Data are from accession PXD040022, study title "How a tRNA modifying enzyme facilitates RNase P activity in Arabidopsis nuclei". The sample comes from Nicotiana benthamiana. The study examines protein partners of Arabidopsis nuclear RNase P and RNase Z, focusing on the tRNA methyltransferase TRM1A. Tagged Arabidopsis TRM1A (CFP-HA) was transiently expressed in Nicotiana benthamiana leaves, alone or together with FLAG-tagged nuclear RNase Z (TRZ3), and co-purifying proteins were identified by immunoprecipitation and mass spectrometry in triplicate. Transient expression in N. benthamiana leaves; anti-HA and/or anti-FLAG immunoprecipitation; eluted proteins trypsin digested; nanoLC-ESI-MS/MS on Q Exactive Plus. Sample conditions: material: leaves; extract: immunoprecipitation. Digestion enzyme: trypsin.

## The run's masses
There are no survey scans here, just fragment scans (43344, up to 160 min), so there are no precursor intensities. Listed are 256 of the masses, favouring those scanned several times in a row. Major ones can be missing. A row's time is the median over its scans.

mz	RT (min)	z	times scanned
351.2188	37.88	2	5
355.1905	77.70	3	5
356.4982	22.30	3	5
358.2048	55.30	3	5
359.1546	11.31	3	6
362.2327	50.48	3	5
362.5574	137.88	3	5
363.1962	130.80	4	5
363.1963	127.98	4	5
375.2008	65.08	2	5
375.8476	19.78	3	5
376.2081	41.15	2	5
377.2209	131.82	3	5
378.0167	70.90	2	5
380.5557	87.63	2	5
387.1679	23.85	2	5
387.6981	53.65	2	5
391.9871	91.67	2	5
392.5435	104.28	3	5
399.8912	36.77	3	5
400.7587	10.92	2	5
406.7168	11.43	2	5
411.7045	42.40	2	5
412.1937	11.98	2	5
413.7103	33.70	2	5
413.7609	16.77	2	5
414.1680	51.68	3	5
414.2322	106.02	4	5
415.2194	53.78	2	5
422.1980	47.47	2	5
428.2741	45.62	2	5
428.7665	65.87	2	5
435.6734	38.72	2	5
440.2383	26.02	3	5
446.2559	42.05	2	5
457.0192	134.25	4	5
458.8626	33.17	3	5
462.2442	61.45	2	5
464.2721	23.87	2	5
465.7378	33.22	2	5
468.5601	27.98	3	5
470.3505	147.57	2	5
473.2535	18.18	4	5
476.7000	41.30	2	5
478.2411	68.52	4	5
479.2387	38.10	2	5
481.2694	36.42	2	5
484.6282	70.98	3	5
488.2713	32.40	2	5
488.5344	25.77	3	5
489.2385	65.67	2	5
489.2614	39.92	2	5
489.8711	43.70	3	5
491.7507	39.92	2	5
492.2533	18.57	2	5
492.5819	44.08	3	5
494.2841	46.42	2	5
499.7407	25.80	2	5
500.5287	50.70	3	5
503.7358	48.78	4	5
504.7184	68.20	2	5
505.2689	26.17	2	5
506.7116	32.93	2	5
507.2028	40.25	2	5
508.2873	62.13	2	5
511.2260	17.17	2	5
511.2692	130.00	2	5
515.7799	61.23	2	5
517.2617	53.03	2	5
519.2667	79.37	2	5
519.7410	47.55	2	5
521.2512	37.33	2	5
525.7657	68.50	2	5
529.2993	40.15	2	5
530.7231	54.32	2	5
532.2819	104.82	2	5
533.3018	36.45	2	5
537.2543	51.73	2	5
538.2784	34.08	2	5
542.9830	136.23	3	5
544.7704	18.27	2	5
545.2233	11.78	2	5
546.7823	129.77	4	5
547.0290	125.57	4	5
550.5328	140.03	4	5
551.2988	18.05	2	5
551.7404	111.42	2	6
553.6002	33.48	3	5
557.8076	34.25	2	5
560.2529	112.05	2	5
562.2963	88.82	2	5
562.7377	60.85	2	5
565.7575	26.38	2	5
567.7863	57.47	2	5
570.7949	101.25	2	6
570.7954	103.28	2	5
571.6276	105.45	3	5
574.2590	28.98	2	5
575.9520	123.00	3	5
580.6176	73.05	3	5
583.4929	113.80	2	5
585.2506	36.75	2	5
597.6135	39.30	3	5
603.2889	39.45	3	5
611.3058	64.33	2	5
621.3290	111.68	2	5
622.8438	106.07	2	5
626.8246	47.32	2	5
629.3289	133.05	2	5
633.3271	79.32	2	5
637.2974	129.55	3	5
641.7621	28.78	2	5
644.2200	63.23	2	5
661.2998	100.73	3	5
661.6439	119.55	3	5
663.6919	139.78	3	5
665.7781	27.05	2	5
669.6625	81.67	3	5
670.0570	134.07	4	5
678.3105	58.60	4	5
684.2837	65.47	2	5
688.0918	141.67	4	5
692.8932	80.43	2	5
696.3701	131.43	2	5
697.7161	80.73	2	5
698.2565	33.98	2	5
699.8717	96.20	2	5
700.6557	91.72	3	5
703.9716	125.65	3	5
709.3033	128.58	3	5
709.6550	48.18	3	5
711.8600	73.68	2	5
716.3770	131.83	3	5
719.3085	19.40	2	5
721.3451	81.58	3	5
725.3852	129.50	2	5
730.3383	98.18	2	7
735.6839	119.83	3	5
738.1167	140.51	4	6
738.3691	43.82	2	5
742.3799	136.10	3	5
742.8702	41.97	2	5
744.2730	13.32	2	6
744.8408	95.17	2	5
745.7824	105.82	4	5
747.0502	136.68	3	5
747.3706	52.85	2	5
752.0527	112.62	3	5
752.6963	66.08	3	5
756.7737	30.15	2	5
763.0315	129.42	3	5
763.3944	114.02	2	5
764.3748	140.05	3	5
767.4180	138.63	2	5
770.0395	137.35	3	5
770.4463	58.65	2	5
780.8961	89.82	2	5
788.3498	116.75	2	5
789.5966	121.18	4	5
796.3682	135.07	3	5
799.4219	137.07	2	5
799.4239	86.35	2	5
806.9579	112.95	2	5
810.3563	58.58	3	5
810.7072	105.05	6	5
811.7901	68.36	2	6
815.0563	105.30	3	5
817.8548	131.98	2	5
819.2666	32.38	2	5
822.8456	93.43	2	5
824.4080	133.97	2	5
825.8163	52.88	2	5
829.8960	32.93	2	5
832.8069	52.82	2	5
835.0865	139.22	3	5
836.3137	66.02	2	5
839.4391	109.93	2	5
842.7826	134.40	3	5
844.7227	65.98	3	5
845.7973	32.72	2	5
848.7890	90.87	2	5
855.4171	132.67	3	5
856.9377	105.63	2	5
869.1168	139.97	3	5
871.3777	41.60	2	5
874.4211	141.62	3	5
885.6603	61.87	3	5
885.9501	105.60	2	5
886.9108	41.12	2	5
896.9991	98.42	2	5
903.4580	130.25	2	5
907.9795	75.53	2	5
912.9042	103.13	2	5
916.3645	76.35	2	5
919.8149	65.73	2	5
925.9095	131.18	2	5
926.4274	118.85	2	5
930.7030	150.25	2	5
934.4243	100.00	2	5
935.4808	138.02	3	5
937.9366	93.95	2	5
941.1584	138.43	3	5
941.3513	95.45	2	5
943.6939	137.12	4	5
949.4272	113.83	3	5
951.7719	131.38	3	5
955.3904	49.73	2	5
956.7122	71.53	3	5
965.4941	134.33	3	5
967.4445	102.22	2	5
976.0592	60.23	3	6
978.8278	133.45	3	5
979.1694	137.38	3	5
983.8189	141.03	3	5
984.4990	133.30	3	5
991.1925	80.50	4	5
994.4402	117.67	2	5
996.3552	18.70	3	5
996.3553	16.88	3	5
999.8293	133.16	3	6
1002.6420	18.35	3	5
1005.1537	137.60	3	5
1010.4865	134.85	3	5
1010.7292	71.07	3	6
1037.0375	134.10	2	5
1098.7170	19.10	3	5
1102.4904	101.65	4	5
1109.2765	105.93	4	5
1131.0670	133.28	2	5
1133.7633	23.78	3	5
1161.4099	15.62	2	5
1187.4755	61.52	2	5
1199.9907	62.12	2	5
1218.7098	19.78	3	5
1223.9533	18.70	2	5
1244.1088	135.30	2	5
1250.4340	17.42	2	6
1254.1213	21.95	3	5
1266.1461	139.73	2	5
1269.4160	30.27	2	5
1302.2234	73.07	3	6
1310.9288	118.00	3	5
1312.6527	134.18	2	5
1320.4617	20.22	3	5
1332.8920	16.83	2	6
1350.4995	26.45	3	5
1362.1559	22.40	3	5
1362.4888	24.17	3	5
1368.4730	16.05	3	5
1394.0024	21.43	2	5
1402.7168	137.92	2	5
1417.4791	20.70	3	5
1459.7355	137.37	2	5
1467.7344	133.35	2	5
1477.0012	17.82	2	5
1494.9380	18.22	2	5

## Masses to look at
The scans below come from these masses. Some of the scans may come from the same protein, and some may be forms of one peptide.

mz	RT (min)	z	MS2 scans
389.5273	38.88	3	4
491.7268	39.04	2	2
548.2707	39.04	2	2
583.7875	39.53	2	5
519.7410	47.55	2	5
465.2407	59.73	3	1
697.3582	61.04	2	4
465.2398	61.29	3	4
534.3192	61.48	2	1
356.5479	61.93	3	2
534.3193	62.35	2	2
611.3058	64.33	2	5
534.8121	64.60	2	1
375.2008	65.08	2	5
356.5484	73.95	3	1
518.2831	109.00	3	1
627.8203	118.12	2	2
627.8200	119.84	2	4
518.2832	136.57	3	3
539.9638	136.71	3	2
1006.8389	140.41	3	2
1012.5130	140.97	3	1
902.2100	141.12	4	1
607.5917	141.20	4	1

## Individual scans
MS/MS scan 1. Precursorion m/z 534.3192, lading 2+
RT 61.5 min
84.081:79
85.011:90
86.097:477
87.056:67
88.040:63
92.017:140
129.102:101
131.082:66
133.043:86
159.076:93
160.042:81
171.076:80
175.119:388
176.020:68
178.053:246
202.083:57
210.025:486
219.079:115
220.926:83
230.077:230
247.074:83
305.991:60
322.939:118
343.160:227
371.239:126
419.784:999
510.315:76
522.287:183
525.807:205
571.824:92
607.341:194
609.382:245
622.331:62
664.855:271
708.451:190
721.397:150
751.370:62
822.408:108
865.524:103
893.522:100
Candidate: NDLVVRPVR (0.98)
Source protein: Ribonuclease Z, chloroplastic (LOC104210754, A0A1U7UZ54, Nicotiana sylvestris)
What each peak is: 175.12 = y1, 371.24 = y3, 419.78 = y7^2, 230.08 = b2, 343.16 = b3, 893.52 = b8, 510.32 = y4-NH3, 609.38 = y5-NH3, 708.45 = y6-NH3, 87.06 = a1, 202.08 = a2, 865.52 = a8, 525.81 = parent-NH3^2, 86.10 = imm L/I, 88.04 = imm D

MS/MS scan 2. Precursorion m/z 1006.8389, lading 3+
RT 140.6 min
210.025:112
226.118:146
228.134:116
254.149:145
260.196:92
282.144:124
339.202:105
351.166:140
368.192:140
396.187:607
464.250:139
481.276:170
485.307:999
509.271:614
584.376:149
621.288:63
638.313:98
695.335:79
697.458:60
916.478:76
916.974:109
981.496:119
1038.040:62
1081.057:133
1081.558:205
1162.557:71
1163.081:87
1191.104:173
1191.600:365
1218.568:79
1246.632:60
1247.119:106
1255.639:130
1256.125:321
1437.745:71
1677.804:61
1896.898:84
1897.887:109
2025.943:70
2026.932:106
Candidate: [Gln->pyro-Glu]-QGINIEGYSIEGHSIGGHETC[Carbamidomethyl]VIVPQLK (0.90)
Source protein: Ribonuclease Z, chloroplastic (LOC104210754, A0A1U7UZ54, Nicotiana sylvestris)
What each peak is: 260.20 = y2, 485.31 = y4, 584.38 = y5, 697.46 = y6, 1437.75 = y13, 916.48 = y17^2, 1081.06 = y20^2, 1191.10 = y22^2, 282.14 = b3, 396.19 = b4, 509.27 = b5, 638.31 = b6, 695.34 = b7, 621.29 = b6-NH3, 254.15 = a3, 368.19 = a4, 481.28 = a5, 226.12 = internal PQ, 228.13 = internal IN, 339.20 = internal PQL, 916.97 = y17^2 isotope, 1081.56 = y20^2 isotope, 1191.60 = y22^2 isotope

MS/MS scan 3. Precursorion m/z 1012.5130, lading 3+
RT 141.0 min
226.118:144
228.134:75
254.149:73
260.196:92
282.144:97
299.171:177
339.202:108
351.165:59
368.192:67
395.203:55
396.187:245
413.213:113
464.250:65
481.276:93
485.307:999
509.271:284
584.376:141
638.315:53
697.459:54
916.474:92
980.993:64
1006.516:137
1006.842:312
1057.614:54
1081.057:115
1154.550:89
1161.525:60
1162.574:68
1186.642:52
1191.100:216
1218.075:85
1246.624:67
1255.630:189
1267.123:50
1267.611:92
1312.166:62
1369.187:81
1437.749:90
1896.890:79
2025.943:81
Compared with scan 2, the neutral mass is about 17.02 Da heavier. The peaks in common include that scan's y2, y4, y5, y6, y13, y17^2, y20^2 and y22^2. Moved by the same mass: scan 2's b3 to 299.17, b4 to 413.21.
Candidate: QGINIEGYSIEGHSIGGHETC[Carbamidomethyl]VIVPQLK (0.99)
Source protein: Ribonuclease Z, chloroplastic (LOC104210754, A0A1U7UZ54, Nicotiana sylvestris)
What each peak is: 260.20 = y2, 485.31 = y4, 584.38 = y5, 697.46 = y6, 1057.61 = y9, 1186.64 = y10, 1437.75 = y13, 916.47 = y17^2, 980.99 = y18^2, 1081.06 = y20^2, 1162.57 = y21^2, 1191.10 = y22^2, 1255.63 = y23^2, 1312.17 = y24^2, 1369.19 = y25^2, 299.17 = b3, 413.21 = b4, 1246.62 = y23-H2O^2, 282.14 = b3-NH3, 395.20 = b4-H2O, 396.19 = b4-NH3, 509.27 = b5-NH3, 638.32 = b6-NH3, 1161.53 = b22-NH3^2, 1218.08 = b23-NH3^2, 1267.12 = b24-H2O^2, 1267.61 = b24-NH3^2, 1006.52 = parent-H2O^3, 1006.84 = parent-NH3^3, 226.12 = internal PQ, 228.13 = internal IN, 339.20 = internal PQL

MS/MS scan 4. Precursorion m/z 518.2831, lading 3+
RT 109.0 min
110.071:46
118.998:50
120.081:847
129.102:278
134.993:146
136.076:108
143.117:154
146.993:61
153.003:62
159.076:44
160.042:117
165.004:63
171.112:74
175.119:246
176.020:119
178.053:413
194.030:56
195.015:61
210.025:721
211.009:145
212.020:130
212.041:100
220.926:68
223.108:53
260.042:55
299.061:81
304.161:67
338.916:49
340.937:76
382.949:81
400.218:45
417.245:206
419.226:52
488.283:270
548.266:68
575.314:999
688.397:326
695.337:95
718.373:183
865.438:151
Candidate: AVKSSSTGFLSAIER (0.99)
Source protein: Ribonuclease Z, chloroplastic (LOC104210754, A0A1U7UZ54, Nicotiana sylvestris)
What each peak is: 175.12 = y1, 304.16 = y2, 417.25 = y3, 488.28 = y4, 575.31 = y5, 688.40 = y6, 171.11 = b2, 718.37 = b8, 865.44 = b9, 400.22 = y3-NH3, 143.12 = a2, 159.08 = internal TG, 419.23 = internal TGFL, 120.08 = imm F

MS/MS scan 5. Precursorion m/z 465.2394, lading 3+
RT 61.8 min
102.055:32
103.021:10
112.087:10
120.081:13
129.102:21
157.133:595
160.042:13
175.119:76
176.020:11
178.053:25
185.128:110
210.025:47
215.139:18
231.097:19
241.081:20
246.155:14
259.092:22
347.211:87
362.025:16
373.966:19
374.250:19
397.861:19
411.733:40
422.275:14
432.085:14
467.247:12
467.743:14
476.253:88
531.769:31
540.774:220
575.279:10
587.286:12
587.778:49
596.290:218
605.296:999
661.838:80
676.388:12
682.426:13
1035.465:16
Candidate: AIEEEEYRKAR (0.99)
Source protein: Ribonuclease Z, chloroplastic (LOC104210754, A0A1U7UZ54, Nicotiana sylvestris)
What each peak is: 175.12 = y1, 246.16 = y2, 374.25 = y3, 347.21 = y5^2, 411.73 = y6^2, 476.25 = y7^2, 540.77 = y8^2, 605.30 = y9^2, 661.84 = y10^2, 185.13 = b2, 676.39 = y5-NH3, 467.25 = y7-H2O^2, 467.74 = y7-NH3^2, 531.77 = y8-H2O^2, 596.29 = y9-H2O^2, 157.13 = a2, 231.10 = internal EE-CO, 241.08 = internal EE-H2O, 259.09 = internal EE, 102.06 = imm E, 112.09 = imm R-NH3

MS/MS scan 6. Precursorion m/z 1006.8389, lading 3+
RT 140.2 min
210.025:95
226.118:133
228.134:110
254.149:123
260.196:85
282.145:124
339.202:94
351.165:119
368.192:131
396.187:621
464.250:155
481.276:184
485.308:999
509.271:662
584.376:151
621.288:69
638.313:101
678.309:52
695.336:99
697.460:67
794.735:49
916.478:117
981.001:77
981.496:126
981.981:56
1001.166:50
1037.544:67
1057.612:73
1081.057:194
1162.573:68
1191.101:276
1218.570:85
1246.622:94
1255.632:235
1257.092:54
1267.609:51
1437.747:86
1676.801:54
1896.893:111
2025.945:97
Same precursor as scan 2 and at about the same time. Recurring here: scan 2's y2, y4, y5, y6, y13, y17^2, y20^2 and y22^2.
Candidate: [Gln->pyro-Glu]-QGINIEGYSIEGHSIGGHETC[Carbamidomethyl]VIVPQLK (0.99)
Source protein: Ribonuclease Z, chloroplastic (LOC104210754, A0A1U7UZ54, Nicotiana sylvestris)
What each peak is: 260.20 = y2, 485.31 = y4, 584.38 = y5, 697.46 = y6, 1057.61 = y9, 1437.75 = y13, 916.48 = y17^2, 981.00 = y18^2, 1037.54 = y19^2, 1081.06 = y20^2, 1191.10 = y22^2, 282.15 = b3, 396.19 = b4, 509.27 = b5, 638.31 = b6, 695.34 = b7, 1267.61 = b24^2, 1246.62 = y23-H2O^2, 621.29 = b6-NH3, 678.31 = b7-NH3, 254.15 = a3, 368.19 = a4, 481.28 = a5, 1001.17 = parent-NH3^3, 226.12 = internal PQ, 228.13 = internal IN, 339.20 = internal PQL, 981.50 = y18^2 isotope

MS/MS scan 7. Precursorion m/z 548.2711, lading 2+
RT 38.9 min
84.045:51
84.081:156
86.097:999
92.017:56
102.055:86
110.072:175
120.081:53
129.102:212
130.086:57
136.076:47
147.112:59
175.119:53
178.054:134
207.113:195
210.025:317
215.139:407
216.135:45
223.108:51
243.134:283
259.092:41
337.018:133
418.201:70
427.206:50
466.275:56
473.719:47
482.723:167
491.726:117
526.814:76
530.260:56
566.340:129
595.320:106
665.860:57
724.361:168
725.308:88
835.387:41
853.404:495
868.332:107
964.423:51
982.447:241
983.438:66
Candidate: IEEEEYRK (0.99)
Source protein: Ribonuclease Z, chloroplastic (LOC104210754, A0A1U7UZ54, Nicotiana sylvestris)
What each peak is: 147.11 = y1, 466.28 = y3, 595.32 = y4, 724.36 = y5, 853.40 = y6, 427.21 = y6^2, 982.45 = y7, 491.73 = y7^2, 243.13 = b2, 129.10 = y1-H2O, 130.09 = y1-NH3, 835.39 = y6-H2O, 418.20 = y6-H2O^2, 482.72 = y7-H2O^2, 215.14 = a2, 259.09 = internal EE, 84.05 = imm E-H2O, 84.08 = imm K-NH3, 86.10 = imm L/I, 102.06 = imm E, 136.08 = imm Y

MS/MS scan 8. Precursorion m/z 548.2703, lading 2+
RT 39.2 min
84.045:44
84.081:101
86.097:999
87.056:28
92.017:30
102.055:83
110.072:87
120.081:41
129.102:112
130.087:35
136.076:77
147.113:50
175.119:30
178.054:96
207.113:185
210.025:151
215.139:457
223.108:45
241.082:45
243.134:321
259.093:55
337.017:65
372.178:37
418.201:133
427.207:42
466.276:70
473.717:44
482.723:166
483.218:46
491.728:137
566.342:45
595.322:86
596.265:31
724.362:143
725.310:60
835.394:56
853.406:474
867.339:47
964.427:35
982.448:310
Same precursor as scan 7 and at about the same time. Shared peaks include scan 7's y1, y3, y4, y5, y6, y6^2, y7 and y7^2.
Candidate: IEEEEYRK (0.99)
Source protein: Ribonuclease Z, chloroplastic (LOC104210754, A0A1U7UZ54, Nicotiana sylvestris)
What each peak is: 147.11 = y1, 466.28 = y3, 595.32 = y4, 724.36 = y5, 853.41 = y6, 427.21 = y6^2, 982.45 = y7, 491.73 = y7^2, 243.13 = b2, 372.18 = b3, 129.10 = y1-H2O, 130.09 = y1-NH3, 835.39 = y6-H2O, 418.20 = y6-H2O^2, 964.43 = y7-H2O, 482.72 = y7-H2O^2, 215.14 = a2, 241.08 = internal EE-H2O, 259.09 = internal EE, 84.05 = imm E-H2O, 84.08 = imm K-NH3, 86.10 = imm L/I, 102.06 = imm E, 136.08 = imm Y

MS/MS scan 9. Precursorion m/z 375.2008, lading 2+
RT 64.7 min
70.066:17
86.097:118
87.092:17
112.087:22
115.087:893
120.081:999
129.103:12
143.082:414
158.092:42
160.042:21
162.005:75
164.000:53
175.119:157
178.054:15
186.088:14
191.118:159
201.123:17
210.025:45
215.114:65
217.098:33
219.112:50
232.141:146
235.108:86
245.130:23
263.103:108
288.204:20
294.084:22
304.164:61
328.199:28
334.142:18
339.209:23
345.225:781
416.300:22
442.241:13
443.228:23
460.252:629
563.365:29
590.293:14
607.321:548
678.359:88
Candidate: AAFDIGR (0.99)
Source protein: Ribonuclease Z, chloroplastic (LOC104210754, A0A1U7UZ54, Nicotiana sylvestris)
What each peak is: 175.12 = y1, 232.14 = y2, 345.23 = y3, 460.25 = y4, 607.32 = y5, 304.16 = y5^2, 678.36 = y6, 143.08 = b2, 158.09 = y1-NH3, 215.11 = y2-NH3, 328.20 = y3-NH3, 442.24 = y4-H2O, 443.23 = y4-NH3, 590.29 = y5-NH3, 115.09 = a2, 191.12 = internal AF-CO, 219.11 = internal AF, 235.11 = internal FD-CO, 263.10 = internal FD, 334.14 = internal AFD, 86.10 = imm L/I, 112.09 = imm R-NH3, 120.08 = imm F

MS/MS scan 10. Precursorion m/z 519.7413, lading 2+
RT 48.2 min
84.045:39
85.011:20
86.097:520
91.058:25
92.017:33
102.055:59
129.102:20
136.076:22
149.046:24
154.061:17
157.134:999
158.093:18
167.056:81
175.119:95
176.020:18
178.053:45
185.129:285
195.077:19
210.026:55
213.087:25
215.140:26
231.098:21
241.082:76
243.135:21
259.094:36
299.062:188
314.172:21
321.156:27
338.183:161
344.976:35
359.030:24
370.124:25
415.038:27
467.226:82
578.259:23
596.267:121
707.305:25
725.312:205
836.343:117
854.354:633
Candidate: AIEEEEYR (0.99)
Source protein: Ribonuclease Z, chloroplastic (LOC104210754, A0A1U7UZ54, Nicotiana sylvestris)
What each peak is: 175.12 = y1, 338.18 = y2, 467.23 = y3, 596.27 = y4, 725.31 = y5, 854.35 = y6, 185.13 = b2, 314.17 = b3, 158.09 = y1-NH3, 321.16 = y2-NH3, 578.26 = y4-H2O, 707.31 = y5-H2O, 836.34 = y6-H2O, 157.13 = a2, 215.14 = internal IE-CO, 231.10 = internal EE-CO, 241.08 = internal EE-H2O, 243.14 = internal IE, 259.09 = internal EE, 84.05 = imm E-H2O, 86.10 = imm L/I, 102.06 = imm E, 136.08 = imm Y

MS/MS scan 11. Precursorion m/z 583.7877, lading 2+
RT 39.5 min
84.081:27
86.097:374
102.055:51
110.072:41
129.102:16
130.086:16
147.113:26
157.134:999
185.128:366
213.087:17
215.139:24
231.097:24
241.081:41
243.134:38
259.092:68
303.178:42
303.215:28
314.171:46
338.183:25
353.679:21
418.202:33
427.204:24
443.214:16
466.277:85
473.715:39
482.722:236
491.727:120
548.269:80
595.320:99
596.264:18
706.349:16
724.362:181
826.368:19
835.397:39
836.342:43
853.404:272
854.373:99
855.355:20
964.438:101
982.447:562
Relative to scan 7, this peptide measures about 71.03 Da heavier. Shared peaks include scan 7's y1, y3, y4, y5, y6, y6^2, y7 and y7^2. Shifted by that mass: scan 7's b2 to 314.17 (b3 here).
Candidate: AIEEEEYRK (0.99)
Source protein: Ribonuclease Z, chloroplastic (LOC104210754, A0A1U7UZ54, Nicotiana sylvestris)
What each peak is: 147.11 = y1, 303.22 = y2, 466.28 = y3, 595.32 = y4, 724.36 = y5, 853.40 = y6, 427.20 = y6^2, 982.45 = y7, 491.73 = y7^2, 548.27 = y8^2, 185.13 = b2, 314.17 = b3, 443.21 = b4, 129.10 = y1-H2O, 130.09 = y1-NH3, 706.35 = y5-H2O, 353.68 = y5-H2O^2, 835.40 = y6-H2O, 418.20 = y6-H2O^2, 964.44 = y7-H2O, 482.72 = y7-H2O^2, 157.13 = a2, 215.14 = internal IE-CO, 231.10 = internal EE-CO, 241.08 = internal EE-H2O, 243.13 = internal IE, 259.09 = internal EE, 84.08 = imm K-NH3, 86.10 = imm L/I, 102.06 = imm E

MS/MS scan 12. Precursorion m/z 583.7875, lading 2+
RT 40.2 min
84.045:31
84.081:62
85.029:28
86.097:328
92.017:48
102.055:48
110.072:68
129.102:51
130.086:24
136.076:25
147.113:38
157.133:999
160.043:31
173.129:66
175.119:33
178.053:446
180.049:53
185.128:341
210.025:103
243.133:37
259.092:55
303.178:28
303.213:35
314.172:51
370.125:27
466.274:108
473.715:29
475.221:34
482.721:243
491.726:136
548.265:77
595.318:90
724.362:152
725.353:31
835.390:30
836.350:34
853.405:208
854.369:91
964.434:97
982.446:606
The same precursor as scan 11. Shared peaks include scan 11's y2, y3, y4, y5, y6, y7, y7^2 and y8^2.
Candidate: AIEEEEYRK (0.99)
Source protein: Ribonuclease Z, chloroplastic (LOC104210754, A0A1U7UZ54, Nicotiana sylvestris)
What each peak is: 147.11 = y1, 303.21 = y2, 466.27 = y3, 595.32 = y4, 724.36 = y5, 853.41 = y6, 982.45 = y7, 491.73 = y7^2, 548.27 = y8^2, 185.13 = b2, 314.17 = b3, 129.10 = y1-H2O, 130.09 = y1-NH3, 835.39 = y6-H2O, 964.43 = y7-H2O, 482.72 = y7-H2O^2, 157.13 = a2, 243.13 = internal IE, 259.09 = internal EE, 84.05 = imm E-H2O, 84.08 = imm K-NH3, 86.10 = imm L/I, 102.06 = imm E, 136.08 = imm Y

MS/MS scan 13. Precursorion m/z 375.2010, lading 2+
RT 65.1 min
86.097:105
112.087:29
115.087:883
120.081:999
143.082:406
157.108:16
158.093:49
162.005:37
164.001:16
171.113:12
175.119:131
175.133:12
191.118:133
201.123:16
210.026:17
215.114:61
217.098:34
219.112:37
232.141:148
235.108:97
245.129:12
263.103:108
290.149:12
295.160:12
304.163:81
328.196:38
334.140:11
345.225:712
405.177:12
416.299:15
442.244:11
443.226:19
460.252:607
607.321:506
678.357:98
The same precursor as scan 9 and at about the same time. Shared peaks include scan 9's b2, y1, y2, y3, y4, y5, y5^2 and y6.
Candidate: AAFDIGR (0.99)
Source protein: Ribonuclease Z, chloroplastic (LOC104210754, A0A1U7UZ54, Nicotiana sylvestris)
What each peak is: 175.12 = y1, 232.14 = y2, 345.23 = y3, 460.25 = y4, 607.32 = y5, 304.16 = y5^2, 678.36 = y6, 143.08 = b2, 290.15 = b3, 405.18 = b4, 157.11 = y1-H2O, 158.09 = y1-NH3, 215.11 = y2-NH3, 328.20 = y3-NH3, 442.24 = y4-H2O, 443.23 = y4-NH3, 295.16 = y5-H2O^2, 115.09 = a2, 171.11 = internal IG, 191.12 = internal AF-CO, 219.11 = internal AF, 235.11 = internal FD-CO, 263.10 = internal FD, 334.14 = internal AFD, 86.10 = imm L/I, 112.09 = imm R-NH3, 120.08 = imm F

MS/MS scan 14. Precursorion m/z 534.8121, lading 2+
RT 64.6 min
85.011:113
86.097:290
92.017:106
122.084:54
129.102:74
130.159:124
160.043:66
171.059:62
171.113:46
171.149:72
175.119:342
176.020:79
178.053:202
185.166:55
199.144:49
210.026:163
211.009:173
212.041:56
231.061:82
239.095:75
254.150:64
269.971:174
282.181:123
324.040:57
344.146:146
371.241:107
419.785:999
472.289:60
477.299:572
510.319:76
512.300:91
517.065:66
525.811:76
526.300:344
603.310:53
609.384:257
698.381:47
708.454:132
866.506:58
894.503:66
Against scan 1, this peptide measures about 0.99 Da heavier. Shared peaks include that scan's y1, y3 and y7^2. Moved by the same mass: that scan's b2 to 231.06, b3 to 344.15, b8 to 894.50.
Candidate: N[Deamidated]DLVVRPVR (0.99)
Source protein: Ribonuclease Z, chloroplastic (LOC104210754, A0A1U7UZ54, Nicotiana sylvestris)
What each peak is: 175.12 = y1, 371.24 = y3, 419.79 = y7^2, 477.30 = y8^2, 231.06 = b2, 344.15 = b3, 698.38 = b6, 894.50 = b8, 510.32 = y4-NH3, 609.38 = y5-NH3, 708.45 = y6-NH3, 866.51 = a8, 525.81 = parent-H2O^2, 526.30 = parent-NH3^2, 171.15 = internal VV-CO, 199.14 = internal VV, 86.10 = imm L/I

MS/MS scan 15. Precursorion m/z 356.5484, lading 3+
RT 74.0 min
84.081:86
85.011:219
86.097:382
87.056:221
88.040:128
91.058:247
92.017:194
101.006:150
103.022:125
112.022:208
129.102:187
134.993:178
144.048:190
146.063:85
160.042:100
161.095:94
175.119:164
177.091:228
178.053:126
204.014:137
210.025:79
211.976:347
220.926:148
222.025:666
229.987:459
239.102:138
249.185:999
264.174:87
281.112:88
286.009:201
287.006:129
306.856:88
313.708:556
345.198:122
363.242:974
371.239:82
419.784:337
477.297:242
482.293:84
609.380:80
The same neutral mass as scan 1, at another charge, but 12 min later. Shared peaks include that scan's y1, y3 and y7^2.
Candidate: NDLVVRPVR (0.99)
Source protein: Ribonuclease Z, chloroplastic (LOC104210754, A0A1U7UZ54, Nicotiana sylvestris)
What each peak is: 175.12 = y1, 371.24 = y3, 264.17 = y4^2, 313.71 = y5^2, 363.24 = y6^2, 419.78 = y7^2, 477.30 = y8^2, 609.38 = y5-NH3, 87.06 = a1, 86.10 = imm L/I, 88.04 = imm D

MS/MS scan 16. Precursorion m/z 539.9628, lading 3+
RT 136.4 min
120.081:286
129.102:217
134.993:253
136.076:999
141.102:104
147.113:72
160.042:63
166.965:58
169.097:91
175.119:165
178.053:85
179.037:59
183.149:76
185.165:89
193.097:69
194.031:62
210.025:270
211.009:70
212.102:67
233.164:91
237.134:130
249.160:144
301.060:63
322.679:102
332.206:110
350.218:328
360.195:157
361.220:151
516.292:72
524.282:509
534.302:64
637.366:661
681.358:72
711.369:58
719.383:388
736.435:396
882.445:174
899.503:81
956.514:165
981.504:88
Candidate: HVIPSQGYVIYSVR (0.99)
Source protein: Ribonuclease Z, chloroplastic (LOC104210754, A0A1U7UZ54, Nicotiana sylvestris)
What each peak is: 175.12 = y1, 361.22 = y3, 524.28 = y4, 637.37 = y5, 736.44 = y6, 899.50 = y7, 956.51 = y8, 237.13 = b2, 350.22 = b3, 534.30 = b5, 719.38 = b7, 360.20 = b7^2, 882.45 = b8, 332.21 = b3-H2O, 516.29 = b5-H2O, 322.68 = b6-H2O^2, 136.08 = imm Y

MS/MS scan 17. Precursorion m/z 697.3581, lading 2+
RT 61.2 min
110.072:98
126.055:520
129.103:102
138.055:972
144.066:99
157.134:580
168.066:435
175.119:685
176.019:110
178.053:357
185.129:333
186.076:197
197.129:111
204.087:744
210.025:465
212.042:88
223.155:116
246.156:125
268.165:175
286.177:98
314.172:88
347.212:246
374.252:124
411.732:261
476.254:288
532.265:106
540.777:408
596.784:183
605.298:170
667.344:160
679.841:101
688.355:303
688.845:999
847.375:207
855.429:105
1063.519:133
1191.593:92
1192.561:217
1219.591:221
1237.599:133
Same neutral mass as scan 5, in a different charge state. Shared peaks include that scan's y1, y2, y3, y5^2, y6^2, y7^2, y8^2 and y9^2.
Candidate: AIEEEEYRKAR (0.99)
Source protein: Ribonuclease Z, chloroplastic (LOC104210754, A0A1U7UZ54, Nicotiana sylvestris)
What each peak is: 175.12 = y1, 246.16 = y2, 374.25 = y3, 347.21 = y5^2, 411.73 = y6^2, 476.25 = y7^2, 540.78 = y8^2, 605.30 = y9^2, 185.13 = b2, 314.17 = b3, 1219.59 = b10, 1063.52 = y8-NH3, 532.27 = y8-NH3^2, 1192.56 = y9-NH3, 596.78 = y9-NH3^2, 157.13 = a2, 286.18 = a3, 688.36 = parent-H2O^2, 688.85 = parent-NH3^2

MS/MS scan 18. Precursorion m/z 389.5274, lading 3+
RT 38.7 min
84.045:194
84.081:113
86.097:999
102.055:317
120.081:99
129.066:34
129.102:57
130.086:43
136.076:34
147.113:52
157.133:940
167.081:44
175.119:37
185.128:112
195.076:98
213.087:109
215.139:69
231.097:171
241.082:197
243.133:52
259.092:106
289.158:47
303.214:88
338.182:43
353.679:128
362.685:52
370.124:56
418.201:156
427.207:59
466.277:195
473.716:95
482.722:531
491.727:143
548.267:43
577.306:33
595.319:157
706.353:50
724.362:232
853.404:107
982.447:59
The same neutral mass as scan 12, in a different charge state, but 2 min earlier. The peaks in common include that scan's y2, y3, y4, y5, y6, y7, y7^2 and y8^2.
Candidate: AIEEEEYRK (0.99)
Source protein: Ribonuclease Z, chloroplastic (LOC104210754, A0A1U7UZ54, Nicotiana sylvestris)
What each peak is: 147.11 = y1, 303.21 = y2, 466.28 = y3, 595.32 = y4, 724.36 = y5, 362.69 = y5^2, 853.40 = y6, 427.21 = y6^2, 982.45 = y7, 491.73 = y7^2, 548.27 = y8^2, 185.13 = b2, 129.10 = y1-H2O, 130.09 = y1-NH3, 577.31 = y4-H2O, 289.16 = y4-H2O^2, 706.35 = y5-H2O, 353.68 = y5-H2O^2, 418.20 = y6-H2O^2, 482.72 = y7-H2O^2, 157.13 = a2, 215.14 = internal IE-CO, 231.10 = internal EE-CO, 241.08 = internal EE-H2O, 243.13 = internal IE, 259.09 = internal EE, 84.05 = imm E-H2O, 84.08 = imm K-NH3, 86.10 = imm L/I, 102.06 = imm E, 136.08 = imm Y

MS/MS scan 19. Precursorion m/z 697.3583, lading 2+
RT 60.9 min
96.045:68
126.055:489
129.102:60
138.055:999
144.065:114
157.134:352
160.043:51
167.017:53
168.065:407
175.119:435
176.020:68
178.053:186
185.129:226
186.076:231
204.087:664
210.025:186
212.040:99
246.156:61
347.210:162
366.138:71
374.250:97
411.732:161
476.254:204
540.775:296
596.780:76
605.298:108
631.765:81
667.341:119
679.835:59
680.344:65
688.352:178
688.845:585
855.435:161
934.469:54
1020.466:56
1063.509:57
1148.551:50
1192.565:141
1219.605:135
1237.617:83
Same precursor as scan 17 and at about the same time. The peaks in common include scan 17's y1, y2, y3, y5^2, y6^2, y7^2, y8^2 and y9^2.
Candidate: AIEEEEYRKAR (0.99)
Source protein: Ribonuclease Z, chloroplastic (LOC104210754, A0A1U7UZ54, Nicotiana sylvestris)
What each peak is: 175.12 = y1, 246.16 = y2, 374.25 = y3, 347.21 = y5^2, 411.73 = y6^2, 476.25 = y7^2, 540.78 = y8^2, 605.30 = y9^2, 185.13 = b2, 1020.47 = b8, 1148.55 = b9, 1219.61 = b10, 934.47 = y7-NH3, 1063.51 = y8-NH3, 1192.57 = y9-NH3, 596.78 = y9-NH3^2, 157.13 = a2, 688.35 = parent-H2O^2, 688.85 = parent-NH3^2

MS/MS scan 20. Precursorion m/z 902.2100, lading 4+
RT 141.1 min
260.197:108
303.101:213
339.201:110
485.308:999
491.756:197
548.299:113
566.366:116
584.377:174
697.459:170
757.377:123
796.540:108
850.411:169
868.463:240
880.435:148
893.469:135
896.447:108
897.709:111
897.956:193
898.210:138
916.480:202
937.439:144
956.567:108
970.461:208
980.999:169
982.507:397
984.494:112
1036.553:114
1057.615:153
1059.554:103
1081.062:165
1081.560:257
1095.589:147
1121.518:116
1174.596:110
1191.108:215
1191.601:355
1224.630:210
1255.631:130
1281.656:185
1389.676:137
Candidate: AEVNRQGINIEGYSIEGHSIGGHETC[Carbamidomethyl]VIVPQLK picked at isotope +1 (0.99)
Source protein: Ribonuclease Z, chloroplastic (LOC104210754, A0A1U7UZ54, Nicotiana sylvestris)
What each peak is: 260.20 = y2, 485.31 = y4, 584.38 = y5, 697.46 = y6, 796.54 = y7, 956.57 = y8, 1057.62 = y9, 916.48 = y17^2, 981.00 = y18^2, 1081.06 = y20^2, 1191.11 = y22^2, 1255.63 = y23^2, 868.46 = b8, 982.51 = b9, 491.76 = b9^2, 1095.59 = b10, 548.30 = b10^2, 1224.63 = b11, 1281.66 = b12, 984.49 = b18^2, 757.38 = b14-H2O^2, 897.71 = parent-NH3^4, 339.20 = internal PQL, 897.96 = parent-NH3^4 isotope, 898.21 = parent-NH3^4 2nd isotope, 1081.56 = y20^2 isotope, 1191.60 = y22^2 isotope

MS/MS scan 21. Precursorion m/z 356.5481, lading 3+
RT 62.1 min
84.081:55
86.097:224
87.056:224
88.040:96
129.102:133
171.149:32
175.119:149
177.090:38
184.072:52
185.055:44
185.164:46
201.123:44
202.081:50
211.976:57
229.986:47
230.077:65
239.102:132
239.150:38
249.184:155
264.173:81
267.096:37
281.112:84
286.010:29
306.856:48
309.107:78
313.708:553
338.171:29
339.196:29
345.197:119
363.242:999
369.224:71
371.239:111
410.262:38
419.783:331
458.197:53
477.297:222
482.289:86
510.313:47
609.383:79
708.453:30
Same precursor as scan 15, but 12 min earlier. Recurring here: that scan's y1, y3, y4^2, y5^2, y6^2, y7^2 and y8^2.
Candidate: NDLVVRPVR (0.99)
Source protein: Ribonuclease Z, chloroplastic (LOC104210754, A0A1U7UZ54, Nicotiana sylvestris)
What each peak is: 175.12 = y1, 371.24 = y3, 264.17 = y4^2, 313.71 = y5^2, 363.24 = y6^2, 419.78 = y7^2, 477.30 = y8^2, 230.08 = b2, 510.31 = y4-NH3, 609.38 = y5-NH3, 708.45 = y6-NH3, 87.06 = a1, 202.08 = a2, 86.10 = imm L/I, 88.04 = imm D

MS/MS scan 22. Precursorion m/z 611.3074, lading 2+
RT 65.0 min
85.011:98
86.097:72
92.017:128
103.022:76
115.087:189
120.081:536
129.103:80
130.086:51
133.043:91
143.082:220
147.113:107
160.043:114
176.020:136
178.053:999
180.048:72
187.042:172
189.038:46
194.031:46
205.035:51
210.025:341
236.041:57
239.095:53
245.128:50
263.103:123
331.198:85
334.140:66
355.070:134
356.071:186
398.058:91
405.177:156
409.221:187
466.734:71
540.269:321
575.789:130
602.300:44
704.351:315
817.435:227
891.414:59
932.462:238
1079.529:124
Against scan 13, the neutral mass is about 472.21 Da heavier. The peaks in common include that scan's b2 and b4. Shifted by that mass, divided by the ion's charge: that scan's y2 to 704.35 (y6 here), y3 to 817.44 (y7 here), y4 to 932.46 (y8 here), y5 to 1079.53 (y9 here), y5^2 to 540.27 (y9^2 here).
Candidate: AAFDIGRC[Carbamidomethyl]PSK (0.99)
Source protein: Ribonuclease Z, chloroplastic (LOC104210754, A0A1U7UZ54, Nicotiana sylvestris)
What each peak is: 147.11 = y1, 331.20 = y3, 704.35 = y6, 817.44 = y7, 409.22 = y7^2, 932.46 = y8, 466.73 = y8^2, 1079.53 = y9, 540.27 = y9^2, 575.79 = y10^2, 143.08 = b2, 405.18 = b4, 891.41 = b8, 129.10 = y1-H2O, 130.09 = y1-NH3, 115.09 = a2, 602.30 = parent-H2O^2, 263.10 = internal FD, 334.14 = internal AFD, 86.10 = imm L/I, 120.08 = imm F, 133.04 = imm C(cam)

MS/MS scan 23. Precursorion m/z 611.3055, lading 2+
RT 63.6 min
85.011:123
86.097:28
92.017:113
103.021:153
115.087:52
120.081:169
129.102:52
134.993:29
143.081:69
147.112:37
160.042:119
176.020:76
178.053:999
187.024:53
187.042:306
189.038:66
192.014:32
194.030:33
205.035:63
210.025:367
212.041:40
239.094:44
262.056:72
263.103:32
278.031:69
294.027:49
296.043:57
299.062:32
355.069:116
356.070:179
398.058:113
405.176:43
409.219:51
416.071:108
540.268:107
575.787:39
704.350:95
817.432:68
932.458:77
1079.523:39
Same precursor as scan 22. The peaks in common include scan 22's y1, y6, y7, y7^2, y8, y9, y9^2 and y10^2.
Candidate: AAFDIGRC[Carbamidomethyl]PSK (0.99)
Source protein: Ribonuclease Z, chloroplastic (LOC104210754, A0A1U7UZ54, Nicotiana sylvestris)
What each peak is: 147.11 = y1, 704.35 = y6, 817.43 = y7, 409.22 = y7^2, 932.46 = y8, 1079.52 = y9, 540.27 = y9^2, 575.79 = y10^2, 143.08 = b2, 405.18 = b4, 129.10 = y1-H2O, 115.09 = a2, 86.10 = imm L/I, 120.08 = imm F

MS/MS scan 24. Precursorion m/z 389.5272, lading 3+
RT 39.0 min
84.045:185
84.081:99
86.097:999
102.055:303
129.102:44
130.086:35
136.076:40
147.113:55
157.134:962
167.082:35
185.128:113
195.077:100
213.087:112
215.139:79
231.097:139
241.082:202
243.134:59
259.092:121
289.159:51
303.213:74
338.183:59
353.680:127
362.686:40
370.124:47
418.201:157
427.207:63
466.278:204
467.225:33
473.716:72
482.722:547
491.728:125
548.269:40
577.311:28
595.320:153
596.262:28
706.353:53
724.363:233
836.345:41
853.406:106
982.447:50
Same precursor as scan 18 and at about the same time. Shared peaks include that scan's y4, y5, y5^2, y6, y6^2, y7, y7^2 and y8^2.
Candidate: AIEEEEYRK (0.99)
Source protein: Ribonuclease Z, chloroplastic (LOC104210754, A0A1U7UZ54, Nicotiana sylvestris)
What each peak is: 147.11 = y1, 303.21 = y2, 466.28 = y3, 595.32 = y4, 724.36 = y5, 362.69 = y5^2, 853.41 = y6, 427.21 = y6^2, 982.45 = y7, 491.73 = y7^2, 548.27 = y8^2, 185.13 = b2, 129.10 = y1-H2O, 130.09 = y1-NH3, 577.31 = y4-H2O, 289.16 = y4-H2O^2, 706.35 = y5-H2O, 353.68 = y5-H2O^2, 418.20 = y6-H2O^2, 482.72 = y7-H2O^2, 157.13 = a2, 215.14 = internal IE-CO, 231.10 = internal EE-CO, 241.08 = internal EE-H2O, 243.13 = internal IE, 259.09 = internal EE, 84.05 = imm E-H2O, 84.08 = imm K-NH3, 86.10 = imm L/I, 102.06 = imm E, 136.08 = imm Y

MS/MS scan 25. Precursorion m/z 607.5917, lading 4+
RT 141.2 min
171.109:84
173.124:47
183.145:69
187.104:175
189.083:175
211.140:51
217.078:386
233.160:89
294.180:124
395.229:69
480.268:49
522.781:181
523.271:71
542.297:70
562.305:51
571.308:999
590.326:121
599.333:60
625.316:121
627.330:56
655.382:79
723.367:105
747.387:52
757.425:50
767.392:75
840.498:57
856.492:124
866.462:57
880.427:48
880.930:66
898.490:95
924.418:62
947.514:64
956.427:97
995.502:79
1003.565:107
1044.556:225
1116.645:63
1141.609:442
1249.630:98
Candidate: GLYGLKPPTVFIPPSIKEDVEK (0.60); or something else (0.40)
Source protein: Ribonuclease Z, chloroplastic (LOC104210754, A0A1U7UZ54, Nicotiana sylvestris), if the peptide is right
What each peak is: 747.39 = y6, 1044.56 = y9, 522.78 = y9^2, 1141.61 = y10, 571.31 = y10^2, 898.49 = y16^2, 599.33 = y16^3, 562.31 = y10-H2O^2, 395.23 = internal PPTV, 542.30 = internal PPTVF, 655.38 = internal PPTVFI

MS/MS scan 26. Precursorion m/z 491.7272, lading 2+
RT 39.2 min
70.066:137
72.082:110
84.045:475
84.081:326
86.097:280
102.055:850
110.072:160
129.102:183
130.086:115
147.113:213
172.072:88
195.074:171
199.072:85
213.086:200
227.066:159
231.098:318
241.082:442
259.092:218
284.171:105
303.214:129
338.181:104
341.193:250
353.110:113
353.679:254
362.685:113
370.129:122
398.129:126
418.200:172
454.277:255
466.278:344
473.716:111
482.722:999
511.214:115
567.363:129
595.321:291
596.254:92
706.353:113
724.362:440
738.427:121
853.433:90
Relative to scan 8, the neutral mass is about 113.09 Da lighter. Shared peaks include scan 8's y1, y3, y4 and y5. Moved by the same mass: scan 8's b3 to 259.09 (b2 here).
Candidate: EEEEYRK (0.99)
Source protein: Ribonuclease Z, chloroplastic (LOC104210754, A0A1U7UZ54, Nicotiana sylvestris)
What each peak is: 147.11 = y1, 303.21 = y2, 466.28 = y3, 595.32 = y4, 724.36 = y5, 362.69 = y5^2, 259.09 = b2, 129.10 = y1-H2O, 130.09 = y1-NH3, 706.35 = y5-H2O, 353.68 = y5-H2O^2, 418.20 = y6-H2O^2, 241.08 = b2-H2O, 370.13 = b3-H2O, 102.06 = a1, 231.10 = a2, 482.72 = parent-H2O^2, 84.05 = imm E-H2O, 84.08 = imm K-NH3

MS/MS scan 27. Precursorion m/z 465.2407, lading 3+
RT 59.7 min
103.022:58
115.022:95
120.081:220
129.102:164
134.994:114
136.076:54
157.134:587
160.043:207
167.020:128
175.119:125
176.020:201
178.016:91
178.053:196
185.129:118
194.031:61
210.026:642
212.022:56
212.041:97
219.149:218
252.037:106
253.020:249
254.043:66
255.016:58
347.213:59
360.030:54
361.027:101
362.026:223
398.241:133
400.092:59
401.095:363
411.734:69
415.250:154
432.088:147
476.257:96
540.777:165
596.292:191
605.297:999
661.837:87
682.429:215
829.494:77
Same neutral mass as scan 17, in a different charge state. Recurring here: scan 17's b2, y1, y5^2, y6^2, y7^2, y8^2 and y9^2.
Candidate: AIEEEEYRKAR (0.99)
Source protein: Ribonuclease Z, chloroplastic (LOC104210754, A0A1U7UZ54, Nicotiana sylvestris)
What each peak is: 175.12 = y1, 347.21 = y5^2, 411.73 = y6^2, 476.26 = y7^2, 540.78 = y8^2, 605.30 = y9^2, 661.84 = y10^2, 185.13 = b2, 596.29 = y9-H2O^2, 157.13 = a2, 136.08 = imm Y

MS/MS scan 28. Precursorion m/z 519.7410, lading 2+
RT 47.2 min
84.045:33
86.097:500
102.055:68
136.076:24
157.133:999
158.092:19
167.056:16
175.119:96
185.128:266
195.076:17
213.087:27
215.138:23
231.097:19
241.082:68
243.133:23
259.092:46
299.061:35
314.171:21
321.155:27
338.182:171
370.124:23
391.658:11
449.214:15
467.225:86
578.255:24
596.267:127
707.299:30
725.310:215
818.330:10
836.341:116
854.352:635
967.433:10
Same precursor as scan 10. Recurring here: scan 10's b2, b3, y1, y2, y3, y4, y5 and y6.
Candidate: AIEEEEYR (0.99)
Source protein: Ribonuclease Z, chloroplastic (LOC104210754, A0A1U7UZ54, Nicotiana sylvestris)
What each peak is: 175.12 = y1, 338.18 = y2, 467.23 = y3, 596.27 = y4, 725.31 = y5, 854.35 = y6, 967.43 = y7, 185.13 = b2, 314.17 = b3, 158.09 = y1-NH3, 321.16 = y2-NH3, 449.21 = y3-H2O, 578.26 = y4-H2O, 707.30 = y5-H2O, 836.34 = y6-H2O, 157.13 = a2, 215.14 = internal IE-CO, 231.10 = internal EE-CO, 241.08 = internal EE-H2O, 243.13 = internal IE, 259.09 = internal EE, 84.05 = imm E-H2O, 86.10 = imm L/I, 102.06 = imm E, 136.08 = imm Y

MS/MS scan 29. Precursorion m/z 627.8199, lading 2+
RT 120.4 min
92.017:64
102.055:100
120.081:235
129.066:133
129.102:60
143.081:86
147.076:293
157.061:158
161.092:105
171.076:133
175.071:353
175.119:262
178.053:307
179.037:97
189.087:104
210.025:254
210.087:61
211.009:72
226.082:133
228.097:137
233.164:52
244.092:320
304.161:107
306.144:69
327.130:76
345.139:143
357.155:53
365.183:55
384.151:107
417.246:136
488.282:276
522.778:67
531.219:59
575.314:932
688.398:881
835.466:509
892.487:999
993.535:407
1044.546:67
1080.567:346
Compared with scan 4, the neutral mass is about 298.20 Da lighter. Shared peaks include that scan's y1, y2, y3, y4, y5 and y6.
Candidate: SSSTGFLSAIER (0.99)
Source protein: Ribonuclease Z, chloroplastic (LOC104210754, A0A1U7UZ54, Nicotiana sylvestris)
What each peak is: 175.12 = y1, 304.16 = y2, 417.25 = y3, 488.28 = y4, 575.31 = y5, 688.40 = y6, 835.47 = y7, 892.49 = y8, 993.54 = y9, 1080.57 = y10, 175.07 = b2, 157.06 = b2-H2O, 244.09 = b3-H2O, 345.14 = b4-H2O, 147.08 = a2, 161.09 = internal ST-CO, 171.08 = internal ST-H2O, 189.09 = internal ST, 306.14 = internal TGF, 102.06 = imm E, 120.08 = imm F

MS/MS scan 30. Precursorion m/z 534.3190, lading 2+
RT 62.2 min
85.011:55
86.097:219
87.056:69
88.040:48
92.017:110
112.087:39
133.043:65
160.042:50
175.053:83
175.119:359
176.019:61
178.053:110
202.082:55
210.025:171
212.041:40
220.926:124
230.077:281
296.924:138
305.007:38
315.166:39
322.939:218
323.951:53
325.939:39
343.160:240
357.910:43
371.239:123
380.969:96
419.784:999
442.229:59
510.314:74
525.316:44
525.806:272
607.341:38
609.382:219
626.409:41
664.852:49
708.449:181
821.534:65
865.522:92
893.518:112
The same neutral mass as scan 15, at another charge, but 12 min earlier. Recurring here: that scan's y1, y3 and y7^2.
Candidate: NDLVVRPVR (0.99)
Source protein: Ribonuclease Z, chloroplastic (LOC104210754, A0A1U7UZ54, Nicotiana sylvestris)
What each peak is: 175.12 = y1, 371.24 = y3, 626.41 = y5, 419.78 = y7^2, 230.08 = b2, 343.16 = b3, 442.23 = b4, 893.52 = b8, 510.31 = y4-NH3, 609.38 = y5-NH3, 708.45 = y6-NH3, 821.53 = y7-NH3, 87.06 = a1, 202.08 = a2, 315.17 = a3, 865.52 = a8, 525.32 = parent-H2O^2, 525.81 = parent-NH3^2, 86.10 = imm L/I, 88.04 = imm D, 112.09 = imm R-NH3

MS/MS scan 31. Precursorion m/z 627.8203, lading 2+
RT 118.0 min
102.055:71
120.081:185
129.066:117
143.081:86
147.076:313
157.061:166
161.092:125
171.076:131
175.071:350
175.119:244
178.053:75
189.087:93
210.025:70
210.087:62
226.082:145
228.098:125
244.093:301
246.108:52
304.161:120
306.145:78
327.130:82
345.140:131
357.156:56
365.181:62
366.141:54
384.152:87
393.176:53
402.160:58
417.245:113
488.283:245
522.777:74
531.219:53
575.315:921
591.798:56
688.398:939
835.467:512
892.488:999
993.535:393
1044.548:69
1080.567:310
The same precursor as scan 29, but 2 min earlier. Shared peaks include scan 29's y3, y4, y5, y6, y7, y8, y9 and y10.
Candidate: SSSTGFLSAIER (0.99)
Source protein: Ribonuclease Z, chloroplastic (LOC104210754, A0A1U7UZ54, Nicotiana sylvestris)
What each peak is: 175.12 = y1, 304.16 = y2, 417.25 = y3, 488.28 = y4, 575.32 = y5, 688.40 = y6, 835.47 = y7, 892.49 = y8, 993.54 = y9, 1080.57 = y10, 175.07 = b2, 157.06 = b2-H2O, 244.09 = b3-H2O, 345.14 = b4-H2O, 402.16 = b5-H2O, 147.08 = a2, 161.09 = internal ST-CO, 171.08 = internal ST-H2O, 189.09 = internal ST, 228.10 = internal STG-H2O, 246.11 = internal STG, 306.15 = internal TGF, 393.18 = internal STGF, 102.06 = imm E, 120.08 = imm F

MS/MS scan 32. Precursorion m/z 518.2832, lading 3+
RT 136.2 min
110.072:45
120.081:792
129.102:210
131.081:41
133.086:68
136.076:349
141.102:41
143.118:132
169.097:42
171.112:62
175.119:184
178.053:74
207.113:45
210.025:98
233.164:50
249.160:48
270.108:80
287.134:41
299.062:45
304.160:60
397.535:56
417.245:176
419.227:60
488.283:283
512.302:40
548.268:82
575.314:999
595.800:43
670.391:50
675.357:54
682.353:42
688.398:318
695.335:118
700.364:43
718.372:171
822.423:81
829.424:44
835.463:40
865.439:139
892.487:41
The same precursor as scan 4, but 27 min later. Shared peaks include that scan's b8, b9, y1, y2, y3, y4, y5 and y6.
Candidate: AVKSSSTGFLSAIER (0.99)
Source protein: Ribonuclease Z, chloroplastic (LOC104210754, A0A1U7UZ54, Nicotiana sylvestris)
What each peak is: 175.12 = y1, 304.16 = y2, 417.25 = y3, 488.28 = y4, 575.31 = y5, 688.40 = y6, 835.46 = y7, 892.49 = y8, 171.11 = b2, 718.37 = b8, 865.44 = b9, 287.13 = y2-NH3, 670.39 = y6-H2O, 141.10 = b3-H2O^2, 700.36 = b8-H2O, 143.12 = a2, 419.23 = internal TGFL, 120.08 = imm F

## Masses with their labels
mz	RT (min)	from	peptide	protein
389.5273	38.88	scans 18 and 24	AIEEEEYRK	Ribonuclease Z, chloroplastic (A0A1U7UZ54)
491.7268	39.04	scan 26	EEEEYRK	Ribonuclease Z, chloroplastic (A0A1U7UZ54)
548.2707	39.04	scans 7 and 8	IEEEEYRK	Ribonuclease Z, chloroplastic (A0A1U7UZ54)
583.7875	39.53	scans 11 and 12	AIEEEEYRK	Ribonuclease Z, chloroplastic (A0A1U7UZ54)
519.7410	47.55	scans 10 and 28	AIEEEEYR	Ribonuclease Z, chloroplastic (A0A1U7UZ54)
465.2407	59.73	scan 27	AIEEEEYRKAR	Ribonuclease Z, chloroplastic (A0A1U7UZ54)
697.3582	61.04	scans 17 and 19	AIEEEEYRKAR	Ribonuclease Z, chloroplastic (A0A1U7UZ54)
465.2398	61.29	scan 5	AIEEEEYRKAR	Ribonuclease Z, chloroplastic (A0A1U7UZ54)
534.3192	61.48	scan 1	NDLVVRPVR	Ribonuclease Z, chloroplastic (A0A1U7UZ54)
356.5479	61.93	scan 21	NDLVVRPVR	Ribonuclease Z, chloroplastic (A0A1U7UZ54)
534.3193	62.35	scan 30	NDLVVRPVR	Ribonuclease Z, chloroplastic (A0A1U7UZ54)
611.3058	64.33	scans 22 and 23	AAFDIGRC[Carbamidomethyl]PSK	Ribonuclease Z, chloroplastic (A0A1U7UZ54)
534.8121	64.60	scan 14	N[Deamidated]DLVVRPVR	Ribonuclease Z, chloroplastic (A0A1U7UZ54)
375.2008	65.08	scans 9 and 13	AAFDIGR	Ribonuclease Z, chloroplastic (A0A1U7UZ54)
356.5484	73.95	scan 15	NDLVVRPVR	Ribonuclease Z, chloroplastic (A0A1U7UZ54)
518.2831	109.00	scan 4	AVKSSSTGFLSAIER	Ribonuclease Z, chloroplastic (A0A1U7UZ54)
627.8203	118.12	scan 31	SSSTGFLSAIER	Ribonuclease Z, chloroplastic (A0A1U7UZ54)
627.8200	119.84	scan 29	SSSTGFLSAIER	Ribonuclease Z, chloroplastic (A0A1U7UZ54)
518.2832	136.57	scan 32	AVKSSSTGFLSAIER	Ribonuclease Z, chloroplastic (A0A1U7UZ54)
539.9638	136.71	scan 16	HVIPSQGYVIYSVR	Ribonuclease Z, chloroplastic (A0A1U7UZ54)
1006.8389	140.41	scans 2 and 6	[Gln->pyro-Glu]-QGINIEGYSIEGHSIGGHETC[Carbamidomethyl]VIVPQLK	Ribonuclease Z, chloroplastic (A0A1U7UZ54)
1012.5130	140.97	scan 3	QGINIEGYSIEGHSIGGHETC[Carbamidomethyl]VIVPQLK	Ribonuclease Z, chloroplastic (A0A1U7UZ54)
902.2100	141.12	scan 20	AEVNRQGINIEGYSIEGHSIGGHETC[Carbamidomethyl]VIVPQLK picked at isotope +1	Ribonuclease Z, chloroplastic (A0A1U7UZ54)
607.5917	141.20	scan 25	GLYGLKPPTVFIPPSIKEDVEK (uncertain)	Ribonuclease Z, chloroplastic (A0A1U7UZ54), if the peptide is right

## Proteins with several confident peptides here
- Scans 1, 2, 3, 4, 5, 6, 7, 8, 9, 10, 11, 12, 13, 14, 15, 16, 17, 18, 19, 20, 21, 22, 23, 24, 26, 27, 28, 29, 30, 31 and 32: 13 peptides of Ribonuclease Z, chloroplastic (LOC104210754, A0A1U7UZ54, Nicotiana sylvestris). These scans cover residues 50-119, 198-206 and 209-222 of its 361 residues. Scan 25 may belong here too.